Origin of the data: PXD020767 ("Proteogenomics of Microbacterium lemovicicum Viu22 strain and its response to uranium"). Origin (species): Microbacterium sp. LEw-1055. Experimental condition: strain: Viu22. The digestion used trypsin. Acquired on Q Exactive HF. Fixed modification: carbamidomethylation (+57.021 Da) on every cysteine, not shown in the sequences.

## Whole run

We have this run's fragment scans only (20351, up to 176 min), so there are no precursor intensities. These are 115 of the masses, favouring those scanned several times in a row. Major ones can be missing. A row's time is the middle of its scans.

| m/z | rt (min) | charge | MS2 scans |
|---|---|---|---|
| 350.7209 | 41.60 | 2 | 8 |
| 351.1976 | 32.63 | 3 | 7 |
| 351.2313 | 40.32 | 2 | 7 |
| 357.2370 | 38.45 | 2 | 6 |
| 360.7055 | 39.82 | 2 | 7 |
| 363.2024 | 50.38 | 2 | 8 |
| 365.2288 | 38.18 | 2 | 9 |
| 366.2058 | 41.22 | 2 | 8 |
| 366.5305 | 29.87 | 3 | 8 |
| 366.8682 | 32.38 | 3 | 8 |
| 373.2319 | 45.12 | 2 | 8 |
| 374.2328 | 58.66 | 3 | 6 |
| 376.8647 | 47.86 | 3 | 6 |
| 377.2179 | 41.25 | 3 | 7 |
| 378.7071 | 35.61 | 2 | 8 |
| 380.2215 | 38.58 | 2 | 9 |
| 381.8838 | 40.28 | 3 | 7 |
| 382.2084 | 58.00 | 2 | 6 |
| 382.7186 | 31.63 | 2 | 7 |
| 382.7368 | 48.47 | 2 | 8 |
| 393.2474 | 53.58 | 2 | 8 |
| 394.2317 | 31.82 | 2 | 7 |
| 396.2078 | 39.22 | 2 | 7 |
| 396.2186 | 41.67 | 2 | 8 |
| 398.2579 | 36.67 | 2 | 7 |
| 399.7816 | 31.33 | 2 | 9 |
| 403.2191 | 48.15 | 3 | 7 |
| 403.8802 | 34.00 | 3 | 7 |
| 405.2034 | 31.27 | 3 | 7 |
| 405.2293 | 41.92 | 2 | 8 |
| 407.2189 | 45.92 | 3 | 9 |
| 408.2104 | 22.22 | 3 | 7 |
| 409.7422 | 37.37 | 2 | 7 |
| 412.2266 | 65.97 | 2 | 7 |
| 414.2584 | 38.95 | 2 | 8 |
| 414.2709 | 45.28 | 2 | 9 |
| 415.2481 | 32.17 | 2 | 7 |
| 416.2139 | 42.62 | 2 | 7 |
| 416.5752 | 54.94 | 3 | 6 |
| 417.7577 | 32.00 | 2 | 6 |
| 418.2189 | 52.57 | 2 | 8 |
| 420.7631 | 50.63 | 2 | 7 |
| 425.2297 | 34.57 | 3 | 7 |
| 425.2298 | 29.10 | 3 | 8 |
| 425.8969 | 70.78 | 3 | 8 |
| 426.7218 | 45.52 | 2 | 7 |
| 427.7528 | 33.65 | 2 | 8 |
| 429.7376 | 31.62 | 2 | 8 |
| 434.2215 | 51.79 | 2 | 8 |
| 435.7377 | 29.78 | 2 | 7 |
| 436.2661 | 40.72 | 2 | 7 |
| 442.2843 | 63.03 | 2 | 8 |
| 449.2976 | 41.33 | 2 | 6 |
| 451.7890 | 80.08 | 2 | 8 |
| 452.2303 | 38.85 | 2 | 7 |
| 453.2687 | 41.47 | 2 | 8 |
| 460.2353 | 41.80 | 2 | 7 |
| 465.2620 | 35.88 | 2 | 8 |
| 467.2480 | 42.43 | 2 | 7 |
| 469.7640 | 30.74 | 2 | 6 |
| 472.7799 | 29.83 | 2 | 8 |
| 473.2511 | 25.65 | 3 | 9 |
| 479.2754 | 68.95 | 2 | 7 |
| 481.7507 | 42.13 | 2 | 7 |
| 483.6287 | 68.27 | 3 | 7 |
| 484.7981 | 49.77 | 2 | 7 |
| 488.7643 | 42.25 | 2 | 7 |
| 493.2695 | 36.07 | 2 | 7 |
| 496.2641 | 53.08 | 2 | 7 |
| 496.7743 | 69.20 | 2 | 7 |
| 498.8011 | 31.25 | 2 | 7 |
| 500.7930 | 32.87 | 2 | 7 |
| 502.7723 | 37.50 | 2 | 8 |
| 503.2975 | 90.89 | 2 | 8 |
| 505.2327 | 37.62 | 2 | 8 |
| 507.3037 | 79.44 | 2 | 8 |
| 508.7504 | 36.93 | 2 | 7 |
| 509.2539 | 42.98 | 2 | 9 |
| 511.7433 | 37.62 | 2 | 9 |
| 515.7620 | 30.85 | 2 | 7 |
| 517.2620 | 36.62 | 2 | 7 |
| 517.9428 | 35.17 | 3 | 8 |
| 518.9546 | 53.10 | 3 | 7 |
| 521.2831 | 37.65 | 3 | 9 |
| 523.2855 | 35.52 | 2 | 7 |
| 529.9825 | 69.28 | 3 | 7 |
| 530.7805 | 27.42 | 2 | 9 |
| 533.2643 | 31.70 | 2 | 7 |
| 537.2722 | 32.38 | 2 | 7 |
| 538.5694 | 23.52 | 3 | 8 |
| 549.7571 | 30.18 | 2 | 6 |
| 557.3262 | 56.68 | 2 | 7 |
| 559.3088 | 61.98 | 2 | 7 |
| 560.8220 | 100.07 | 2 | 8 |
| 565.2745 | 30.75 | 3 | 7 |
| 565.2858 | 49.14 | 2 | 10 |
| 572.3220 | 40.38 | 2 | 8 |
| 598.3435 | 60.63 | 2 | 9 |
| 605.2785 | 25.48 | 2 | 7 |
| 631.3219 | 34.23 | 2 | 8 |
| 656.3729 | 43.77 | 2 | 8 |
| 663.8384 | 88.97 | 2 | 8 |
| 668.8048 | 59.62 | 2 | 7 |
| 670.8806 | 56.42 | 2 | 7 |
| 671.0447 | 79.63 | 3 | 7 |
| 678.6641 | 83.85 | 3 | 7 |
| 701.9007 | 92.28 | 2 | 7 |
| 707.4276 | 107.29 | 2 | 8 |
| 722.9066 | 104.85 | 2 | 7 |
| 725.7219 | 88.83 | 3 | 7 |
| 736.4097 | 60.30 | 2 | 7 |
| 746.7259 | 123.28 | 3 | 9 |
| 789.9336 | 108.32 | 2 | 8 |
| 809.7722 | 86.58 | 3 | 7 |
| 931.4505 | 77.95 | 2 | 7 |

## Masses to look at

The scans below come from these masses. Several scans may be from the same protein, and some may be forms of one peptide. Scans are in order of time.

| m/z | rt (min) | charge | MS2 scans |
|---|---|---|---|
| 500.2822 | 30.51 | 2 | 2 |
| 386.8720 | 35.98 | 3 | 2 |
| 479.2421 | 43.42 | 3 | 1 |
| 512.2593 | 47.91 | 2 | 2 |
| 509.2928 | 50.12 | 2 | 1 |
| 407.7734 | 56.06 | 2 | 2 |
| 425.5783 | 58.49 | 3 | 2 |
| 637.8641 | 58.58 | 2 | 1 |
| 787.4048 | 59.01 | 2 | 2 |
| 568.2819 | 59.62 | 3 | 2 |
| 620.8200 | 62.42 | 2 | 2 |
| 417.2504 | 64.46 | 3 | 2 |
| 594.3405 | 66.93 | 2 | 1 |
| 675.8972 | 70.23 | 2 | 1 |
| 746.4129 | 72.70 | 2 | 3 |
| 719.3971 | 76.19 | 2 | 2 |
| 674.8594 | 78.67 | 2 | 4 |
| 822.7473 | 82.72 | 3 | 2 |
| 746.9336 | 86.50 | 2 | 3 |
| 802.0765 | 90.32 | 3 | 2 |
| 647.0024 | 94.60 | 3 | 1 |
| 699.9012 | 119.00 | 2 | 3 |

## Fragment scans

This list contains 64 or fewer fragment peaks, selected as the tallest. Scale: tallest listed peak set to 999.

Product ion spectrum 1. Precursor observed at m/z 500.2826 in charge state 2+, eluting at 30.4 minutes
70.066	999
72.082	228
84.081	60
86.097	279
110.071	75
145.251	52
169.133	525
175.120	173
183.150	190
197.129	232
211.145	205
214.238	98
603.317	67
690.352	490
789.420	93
Plausible peptides:
* LPVSSGGVQR 90%
Ions assigned: Imm-P 70.066 | int. PV-CO 169.133 | y7+ 690.352 | Imm-L/I 86.097 | int. PV 197.129 | Imm-V 72.082 | b2+ 211.145 | a2+ 183.150 | y1+ 175.120 | y8+ 789.420 | y6+ 603.317

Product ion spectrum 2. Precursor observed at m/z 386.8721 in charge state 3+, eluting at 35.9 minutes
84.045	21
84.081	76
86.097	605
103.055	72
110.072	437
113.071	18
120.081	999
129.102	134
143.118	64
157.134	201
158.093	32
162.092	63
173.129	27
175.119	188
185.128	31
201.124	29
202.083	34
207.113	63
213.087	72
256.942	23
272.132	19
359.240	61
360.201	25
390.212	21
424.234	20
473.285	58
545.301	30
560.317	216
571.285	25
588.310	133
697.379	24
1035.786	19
Plausible peptides:
* FSGGLHSIANR 99%
Ions assigned: Imm-F 120.081 | Imm-L/I 86.097 | Imm-H 110.072 | y5+ 560.317 | int. IA-CO 157.134 | y1+ 175.119 | a2+ 207.113 | y4+ 473.285 | int. SGG 202.083 | y1-NH3+ 158.093 | int. IA 185.128 | int. SI 201.124 | int. SI-CO 173.129 | y3+ 360.201 | y6+ 697.379

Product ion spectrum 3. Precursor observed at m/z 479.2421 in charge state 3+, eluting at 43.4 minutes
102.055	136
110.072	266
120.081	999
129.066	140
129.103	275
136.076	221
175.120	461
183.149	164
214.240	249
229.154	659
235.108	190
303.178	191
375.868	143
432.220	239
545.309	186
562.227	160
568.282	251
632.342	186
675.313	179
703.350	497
Plausible peptides: no peptide assigned

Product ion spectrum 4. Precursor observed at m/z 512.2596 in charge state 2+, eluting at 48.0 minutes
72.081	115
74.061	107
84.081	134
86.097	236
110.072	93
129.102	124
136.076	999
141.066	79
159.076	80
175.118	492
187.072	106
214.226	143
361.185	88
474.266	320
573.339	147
Plausible peptides:
* ADYTVIADR 99%
Ions assigned: Imm-Y 136.076 | y1+ 175.118 | y4+ 474.266 | Imm-L/I 86.097 | y5+ 573.339 | Imm-V 72.081 | Imm-T 74.061 | b2+ 187.072 | y3+ 361.185 | a2+ 159.076

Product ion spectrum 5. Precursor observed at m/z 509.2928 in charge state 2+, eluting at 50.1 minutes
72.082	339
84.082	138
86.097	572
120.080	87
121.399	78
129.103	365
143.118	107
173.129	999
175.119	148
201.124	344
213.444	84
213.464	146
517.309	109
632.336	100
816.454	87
Plausible peptides:
* TVLADAVTAR as its M+1 isotope 80%
* anything else 20%
Ions assigned: a2+ 173.129 | Imm-L/I 86.097 | b2+ 201.124 | Imm-V 72.082 | y1+ 175.119 | y5+ 517.309 | y6+ 632.336 | y8+ 816.454

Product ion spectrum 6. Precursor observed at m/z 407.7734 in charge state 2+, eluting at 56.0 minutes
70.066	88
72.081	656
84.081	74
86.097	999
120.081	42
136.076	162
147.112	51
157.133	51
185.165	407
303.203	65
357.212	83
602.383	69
Plausible peptides:
* VISVIGVK 90%
Ions assigned: Imm-L/I 86.097 | Imm-V 72.081 | a2+ 185.165 | int. SVIG 357.212 | Imm-K-NH3 84.081 | y6+ 602.383 | y3+ 303.203 | y1+ 147.112

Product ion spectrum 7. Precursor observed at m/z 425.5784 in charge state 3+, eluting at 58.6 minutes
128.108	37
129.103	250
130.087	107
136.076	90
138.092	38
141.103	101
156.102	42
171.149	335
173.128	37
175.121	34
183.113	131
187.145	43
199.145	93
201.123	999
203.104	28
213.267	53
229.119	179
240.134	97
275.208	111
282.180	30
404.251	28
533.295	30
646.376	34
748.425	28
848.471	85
Plausible peptides:
* DLVVTTLEEKK 99%
Ions assigned: a2+ 201.123 | int. VV-CO 171.149 | y1-H2O+ 129.103 | b2+ 229.119 | y2+ 275.208 | y1-NH3+ 130.087 | int. VV 199.145 | y7+ 848.471 | y5+ 646.376 | y4+ 533.295 | y3+ 404.251 | int. TT 203.104

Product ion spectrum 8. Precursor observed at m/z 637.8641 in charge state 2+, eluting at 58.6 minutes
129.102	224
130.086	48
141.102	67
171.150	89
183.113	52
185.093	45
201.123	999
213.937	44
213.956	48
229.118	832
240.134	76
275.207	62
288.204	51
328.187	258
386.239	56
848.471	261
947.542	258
Same neutral mass as scan 7, in a different charge state and at about the same time. The peaks in common include that scan's b2+, y2+ and y7+.
Plausible peptides:
* DLVVTTLEEKK 90%
Ions assigned: a2+ 201.123 | b2+ 229.118 | y7+ 848.471 | b3+ 328.187 | y8+ 947.542 | y1-H2O+ 129.102 | y2+ 275.207 | y3-H2O+ 386.239 | y1-NH3+ 130.086

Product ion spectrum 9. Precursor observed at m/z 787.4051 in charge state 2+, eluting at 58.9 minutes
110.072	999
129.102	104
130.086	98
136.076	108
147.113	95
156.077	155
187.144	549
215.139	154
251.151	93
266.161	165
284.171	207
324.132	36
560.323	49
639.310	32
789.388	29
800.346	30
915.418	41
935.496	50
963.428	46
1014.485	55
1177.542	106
Plausible peptides:
* TLTGEHFEVYLHK 99%
Ions assigned: Imm-H 110.072 | a2+ 187.144 | y2+ 284.171 | y2-H2O+ 266.161 | b2+ 215.139 | Imm-Y 136.076 | b10+ 1177.542 | y1-H2O+ 129.102 | y1-NH3+ 130.086 | y1+ 147.113 | int. LH 251.151 | b9+ 1014.485 | y7+ 935.496 | y4+ 560.323 | b8+ 915.418 | int. GEH 324.132 | b6+ 639.310

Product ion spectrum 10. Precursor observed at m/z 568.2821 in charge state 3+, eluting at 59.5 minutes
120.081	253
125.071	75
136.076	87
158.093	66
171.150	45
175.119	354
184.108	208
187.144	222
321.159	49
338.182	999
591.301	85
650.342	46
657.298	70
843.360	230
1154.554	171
Plausible peptides:
* NPPARNPLGEGFDYR 90%
Ions assigned: y2+ 338.182 | y1+ 175.119 | Imm-F 120.081 | y7+ 843.360 | a2+ 184.108 | Imm-Y 136.076 | y5+ 657.298 | y1-NH3+ 158.093 | y2-NH3+ 321.159 | b6+ 650.342

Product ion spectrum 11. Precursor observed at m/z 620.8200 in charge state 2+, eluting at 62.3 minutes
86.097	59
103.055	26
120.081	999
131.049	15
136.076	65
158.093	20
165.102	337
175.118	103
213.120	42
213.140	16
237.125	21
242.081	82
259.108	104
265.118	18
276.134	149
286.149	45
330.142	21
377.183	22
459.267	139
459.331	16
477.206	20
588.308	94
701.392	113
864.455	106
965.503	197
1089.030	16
Plausible peptides:
* FQTYLEGVQR 99%
Ions assigned: Imm-F 120.081 | y8+ 965.503 | b2+ 276.134 | y4+ 459.267 | y6+ 701.392 | y7+ 864.455 | b2-NH3+ 259.108 | y1+ 175.118 | y5+ 588.308 | Imm-Y 136.076 | Imm-L/I 86.097 | y2-NH3+ 286.149 | b3+ 377.183 | int. TY-CO 237.125 | y1-NH3+ 158.093 | int. TY 265.118

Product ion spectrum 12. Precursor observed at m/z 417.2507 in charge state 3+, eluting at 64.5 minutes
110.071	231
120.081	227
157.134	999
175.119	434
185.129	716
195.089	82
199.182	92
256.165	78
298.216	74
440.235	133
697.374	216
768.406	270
Plausible peptides:
* ALALIAASVAGHR 95%
Ions assigned: a2+ 157.134 | b2+ 185.129 | y1+ 175.119 | y8+ 768.406 | Imm-H 110.071 | y7+ 697.374 | y4+ 440.235 | int. GH 195.089 | b3+ 256.165

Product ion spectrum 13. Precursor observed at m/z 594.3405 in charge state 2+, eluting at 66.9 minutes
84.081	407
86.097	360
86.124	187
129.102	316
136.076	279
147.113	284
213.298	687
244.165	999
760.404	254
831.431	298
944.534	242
Plausible peptides:
* RVEFIDAIPK 90%
Ions assigned: y2+ 244.165 | Imm-K-NH3 84.081 | Imm-L/I 86.097 | y1-H2O+ 129.102 | b7+ 831.431 | y1+ 147.113 | b6+ 760.404 | b8+ 944.534

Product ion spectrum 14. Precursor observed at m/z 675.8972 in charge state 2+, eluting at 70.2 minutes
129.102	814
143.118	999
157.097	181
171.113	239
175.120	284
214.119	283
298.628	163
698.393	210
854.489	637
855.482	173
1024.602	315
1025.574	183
Plausible peptides:
* GVGIGLGVAQGPVAR 90%
Ions assigned: int. GI-CO 143.118 | a2+ 129.102 | y9+ 854.489 | y11+ 1024.602 | y1+ 175.120 | b3+ 214.119 | int. GI 171.113 | y7+ 698.393 | b2+ 157.097

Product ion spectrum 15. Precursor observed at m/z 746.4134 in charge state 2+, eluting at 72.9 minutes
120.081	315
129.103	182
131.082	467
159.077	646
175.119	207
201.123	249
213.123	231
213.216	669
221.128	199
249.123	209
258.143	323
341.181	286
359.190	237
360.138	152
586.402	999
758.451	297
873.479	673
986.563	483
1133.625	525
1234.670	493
Plausible peptides:
* SAVTFIDGDKGILR 99%
Ions assigned: y5+ 586.402 | y8+ 873.479 | b2+ 159.077 | y10+ 1133.625 | y11+ 1234.670 | y9+ 986.563 | a2+ 131.082 | b3+ 258.143 | Imm-F 120.081 | y7+ 758.451 | b4-H2O+ 341.181 | int. VT 201.123 | b4+ 359.190 | int. TF 249.123 | y1+ 175.119 | int. TF-CO 221.128

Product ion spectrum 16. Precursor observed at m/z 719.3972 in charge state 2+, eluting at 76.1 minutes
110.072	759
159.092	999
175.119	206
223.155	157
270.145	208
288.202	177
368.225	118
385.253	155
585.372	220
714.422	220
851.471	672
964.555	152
Plausible peptides:
* SSIWLHESIPLR 99%
Ions assigned: Imm-W 159.092 | Imm-H 110.072 | y7+ 851.471 | y5+ 585.372 | b3-H2O+ 270.145 | y1+ 175.119 | y2+ 288.202 | y3+ 385.253 | y8+ 964.555 | y3-NH3+ 368.225

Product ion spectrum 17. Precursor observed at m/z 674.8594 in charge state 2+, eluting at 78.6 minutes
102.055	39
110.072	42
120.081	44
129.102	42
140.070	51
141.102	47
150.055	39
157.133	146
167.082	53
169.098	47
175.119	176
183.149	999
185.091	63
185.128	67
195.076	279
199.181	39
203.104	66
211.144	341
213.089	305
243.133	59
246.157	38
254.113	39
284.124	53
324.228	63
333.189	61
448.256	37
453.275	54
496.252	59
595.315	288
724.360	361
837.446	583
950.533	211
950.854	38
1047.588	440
Plausible peptides:
* ETAPILEVYSAR 99%
Ions assigned: int. PI-CO 183.149 | y7+ 837.446 | y9+ 1047.588 | y6+ 724.360 | int. PI 211.144 | b2-H2O+ 213.089 | y8+ 950.533 | y1+ 175.119 | a2+ 203.104 | int. PIL 324.228 | y3+ 333.189 | int. LE 243.133 | y4+ 496.252 | int. PILE 453.275 | b3-H2O+ 284.124 | int. AP-CO 141.102 | int. AP 169.098 | a1+ 102.055 | y2+ 246.157

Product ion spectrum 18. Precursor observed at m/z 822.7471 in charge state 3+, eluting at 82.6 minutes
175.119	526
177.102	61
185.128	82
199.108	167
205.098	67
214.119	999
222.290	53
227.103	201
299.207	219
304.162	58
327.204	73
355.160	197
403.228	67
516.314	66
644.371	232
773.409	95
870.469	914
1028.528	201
Plausible peptides:
* AAAIESDYRGSLGFGTPEQIVER 90%
Ions assigned: b3+ 214.119 | y7+ 870.469 | y1+ 175.119 | y5+ 644.371 | a4+ 299.207 | y9+ 1028.528 | int. PE 227.103 | int. PEQ 355.160 | int. TP 199.108 | y6+ 773.409 | int. AI 185.128 | b4+ 327.204 | int. GF 205.098 | y3+ 403.228 | y4+ 516.314 | int. GF-CO 177.102 | y2+ 304.162

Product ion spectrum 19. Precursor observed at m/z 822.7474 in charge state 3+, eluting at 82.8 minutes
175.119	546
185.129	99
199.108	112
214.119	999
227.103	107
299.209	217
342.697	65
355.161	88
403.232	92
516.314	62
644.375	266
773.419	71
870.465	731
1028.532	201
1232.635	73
Same precursor as scan 18 and at about the same time. Shared peaks include that scan's b3+, y1+, y3+, y4+, y5+, y6+, y7+ and y9+.
Plausible peptides:
* AAAIESDYRGSLGFGTPEQIVER 90%
Ions assigned: b3+ 214.119 | y7+ 870.465 | y1+ 175.119 | y5+ 644.375 | y9+ 1028.532 | int. TP 199.108 | int. PE 227.103 | int. AI 185.129 | y3+ 403.232 | int. PEQ 355.161 | y11+ 1232.635 | y6+ 773.419 | y4+ 516.314

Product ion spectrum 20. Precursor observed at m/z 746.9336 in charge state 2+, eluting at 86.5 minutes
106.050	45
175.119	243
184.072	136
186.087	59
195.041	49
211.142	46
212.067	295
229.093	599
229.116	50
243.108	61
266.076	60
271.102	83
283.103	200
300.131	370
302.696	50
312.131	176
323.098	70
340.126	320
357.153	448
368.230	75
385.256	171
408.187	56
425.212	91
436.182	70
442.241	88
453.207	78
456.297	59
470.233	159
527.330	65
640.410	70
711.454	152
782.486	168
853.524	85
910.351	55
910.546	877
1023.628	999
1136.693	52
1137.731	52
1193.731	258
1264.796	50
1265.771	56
Plausible peptides:
* NNAGIIGAAALAAPIR 99%
Ions assigned: y11+ 1023.628 | y10+ 910.546 | b2+ 229.093 | b4+ 357.153 | b3+ 300.131 | b4-NH3+ 340.126 | b2-NH3+ 212.067 | y13+ 1193.731 | y1+ 175.119 | b3-NH3+ 283.103 | y3+ 385.256 | y8+ 782.486 | b5+ 470.233 | y7+ 711.454 | a5+ 442.241 | y9+ 853.524 | b5-NH3+ 453.207 | y3-NH3+ 368.230 | y6+ 640.410 | y5+ 527.330 | int. NAG 243.108 | int. NA 186.087 | y4+ 456.297 | int. PI 211.142

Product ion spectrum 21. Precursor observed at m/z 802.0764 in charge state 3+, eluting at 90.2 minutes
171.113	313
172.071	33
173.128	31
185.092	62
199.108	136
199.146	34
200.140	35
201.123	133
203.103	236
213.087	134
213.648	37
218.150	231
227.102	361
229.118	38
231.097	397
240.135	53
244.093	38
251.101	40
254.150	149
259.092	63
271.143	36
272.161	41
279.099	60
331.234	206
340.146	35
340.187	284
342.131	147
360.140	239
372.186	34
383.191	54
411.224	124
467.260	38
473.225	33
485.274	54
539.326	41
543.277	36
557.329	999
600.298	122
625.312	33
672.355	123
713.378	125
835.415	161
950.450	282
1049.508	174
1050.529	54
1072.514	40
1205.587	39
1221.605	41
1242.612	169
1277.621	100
Plausible peptides:
* AVTEELGGEKIDIVDYDPELAK 99%
Ions assigned: y5+ 557.329 | int. TE 231.097 | int. PE 227.102 | b2+ 171.113 | int. PEL 340.187 | y8+ 950.450 | int. TEE 360.140 | int. TE-CO 203.103 | y2+ 218.150 | y3+ 331.234 | y9+ 1049.508 | b12+ 1242.612 | y7+ 835.415 | b3-H2O+ 254.150 | int. DPE 342.131 | int. PE-CO 199.108 | int. DP 213.087 | y2-NH3+ 201.123 | int. PELA 411.224 | y6+ 672.355 | y11+ 1277.621 | int. EE 259.092 | int. DP-CO 185.092 | int. DY 279.099 | b4-H2O+ 383.191 | y5-H2O+ 539.326 | b3+ 272.161 | int. DY-CO 251.101 | int. ID 229.118 | int. GGE 244.093 | y2-H2O+ 200.140 | int. GGEK 372.186 | b6-H2O+ 625.312 | int. TEEL 473.225

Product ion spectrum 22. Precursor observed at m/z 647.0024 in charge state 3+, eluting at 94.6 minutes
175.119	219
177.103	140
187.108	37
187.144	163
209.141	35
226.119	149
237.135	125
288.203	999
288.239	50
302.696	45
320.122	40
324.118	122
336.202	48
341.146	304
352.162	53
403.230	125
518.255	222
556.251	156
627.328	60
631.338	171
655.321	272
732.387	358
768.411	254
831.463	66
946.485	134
Plausible peptides:
* GFDVHVLPQDVTIDDIR 99%
Ions assigned: y2+ 288.203 | y6+ 732.387 | int. PQD 341.146 | b6+ 655.321 | b7+ 768.411 | y4+ 518.255 | y1+ 175.119 | y5+ 631.338 | b5+ 556.251 | int. PQ 226.119 | a2+ 177.103 | y8+ 946.485 | y3+ 403.230 | int. VH 237.135 | y7+ 831.463 | a6+ 627.328 | int. DVH 352.162 | int. VHV 336.202 | b3+ 320.122 | int. VH-CO 209.141

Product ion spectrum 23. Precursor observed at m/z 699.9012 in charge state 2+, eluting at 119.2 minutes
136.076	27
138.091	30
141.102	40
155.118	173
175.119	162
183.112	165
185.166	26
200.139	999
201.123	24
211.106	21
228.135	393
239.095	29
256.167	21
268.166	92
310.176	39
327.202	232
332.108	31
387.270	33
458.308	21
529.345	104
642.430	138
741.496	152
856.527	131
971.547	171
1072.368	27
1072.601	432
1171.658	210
Plausible peptides:
* NLVTDDVLAALVR 99%
Ions assigned: a2+ 200.139 | y10+ 1072.601 | b2+ 228.135 | b3+ 327.202 | y11+ 1171.658 | y9+ 971.547 | int. VT-H2O 183.112 | y1+ 175.119 | y7+ 741.496 | y6+ 642.430 | y8+ 856.527 | y5+ 529.345 | b3-NH3+ 310.176 | y3+ 387.270 | int. TDD 332.108 | int. VT 201.123 | y4+ 458.308 | int. LAA 256.167 | b2-NH3+ 211.106

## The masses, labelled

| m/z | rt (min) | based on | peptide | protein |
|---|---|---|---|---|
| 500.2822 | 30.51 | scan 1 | LPVSSGGVQR | - |
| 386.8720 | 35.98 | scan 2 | FSGGLHSIANR | whiA |
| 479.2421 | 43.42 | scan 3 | unknown | - |
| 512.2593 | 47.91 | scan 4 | ADYTVIADR | - |
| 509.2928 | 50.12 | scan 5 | TVLADAVTAR as its M+1 isotope (uncertain) | - |
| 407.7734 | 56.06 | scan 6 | VISVIGVK | - |
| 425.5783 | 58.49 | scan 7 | DLVVTTLEEKK | - |
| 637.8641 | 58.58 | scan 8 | DLVVTTLEEKK | - |
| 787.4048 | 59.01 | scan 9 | TLTGEHFEVYLHK | - |
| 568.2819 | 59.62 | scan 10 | NPPARNPLGEGFDYR | - |
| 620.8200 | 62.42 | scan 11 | FQTYLEGVQR | - |
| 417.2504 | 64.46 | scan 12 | ALALIAASVAGHR | - |
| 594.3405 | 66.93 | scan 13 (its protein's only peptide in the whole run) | RVEFIDAIPK | AMP-dependent synthetase (A0A147EZD0) (rests on one peptide) |
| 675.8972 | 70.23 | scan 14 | GVGIGLGVAQGPVAR | - |
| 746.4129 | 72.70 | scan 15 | SAVTFIDGDKGILR | - |
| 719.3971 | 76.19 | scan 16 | SSIWLHESIPLR | - |
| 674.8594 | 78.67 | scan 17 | ETAPILEVYSAR | - |
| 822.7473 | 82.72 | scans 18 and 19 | AAAIESDYRGSLGFGTPEQIVER | - |
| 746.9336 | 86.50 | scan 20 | NNAGIIGAAALAAPIR | - |
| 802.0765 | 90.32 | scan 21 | AVTEELGGEKIDIVDYDPELAK | - |
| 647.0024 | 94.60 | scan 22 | GFDVHVLPQDVTIDDIR | - |
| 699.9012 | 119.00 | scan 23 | NLVTDDVLAALVR | - |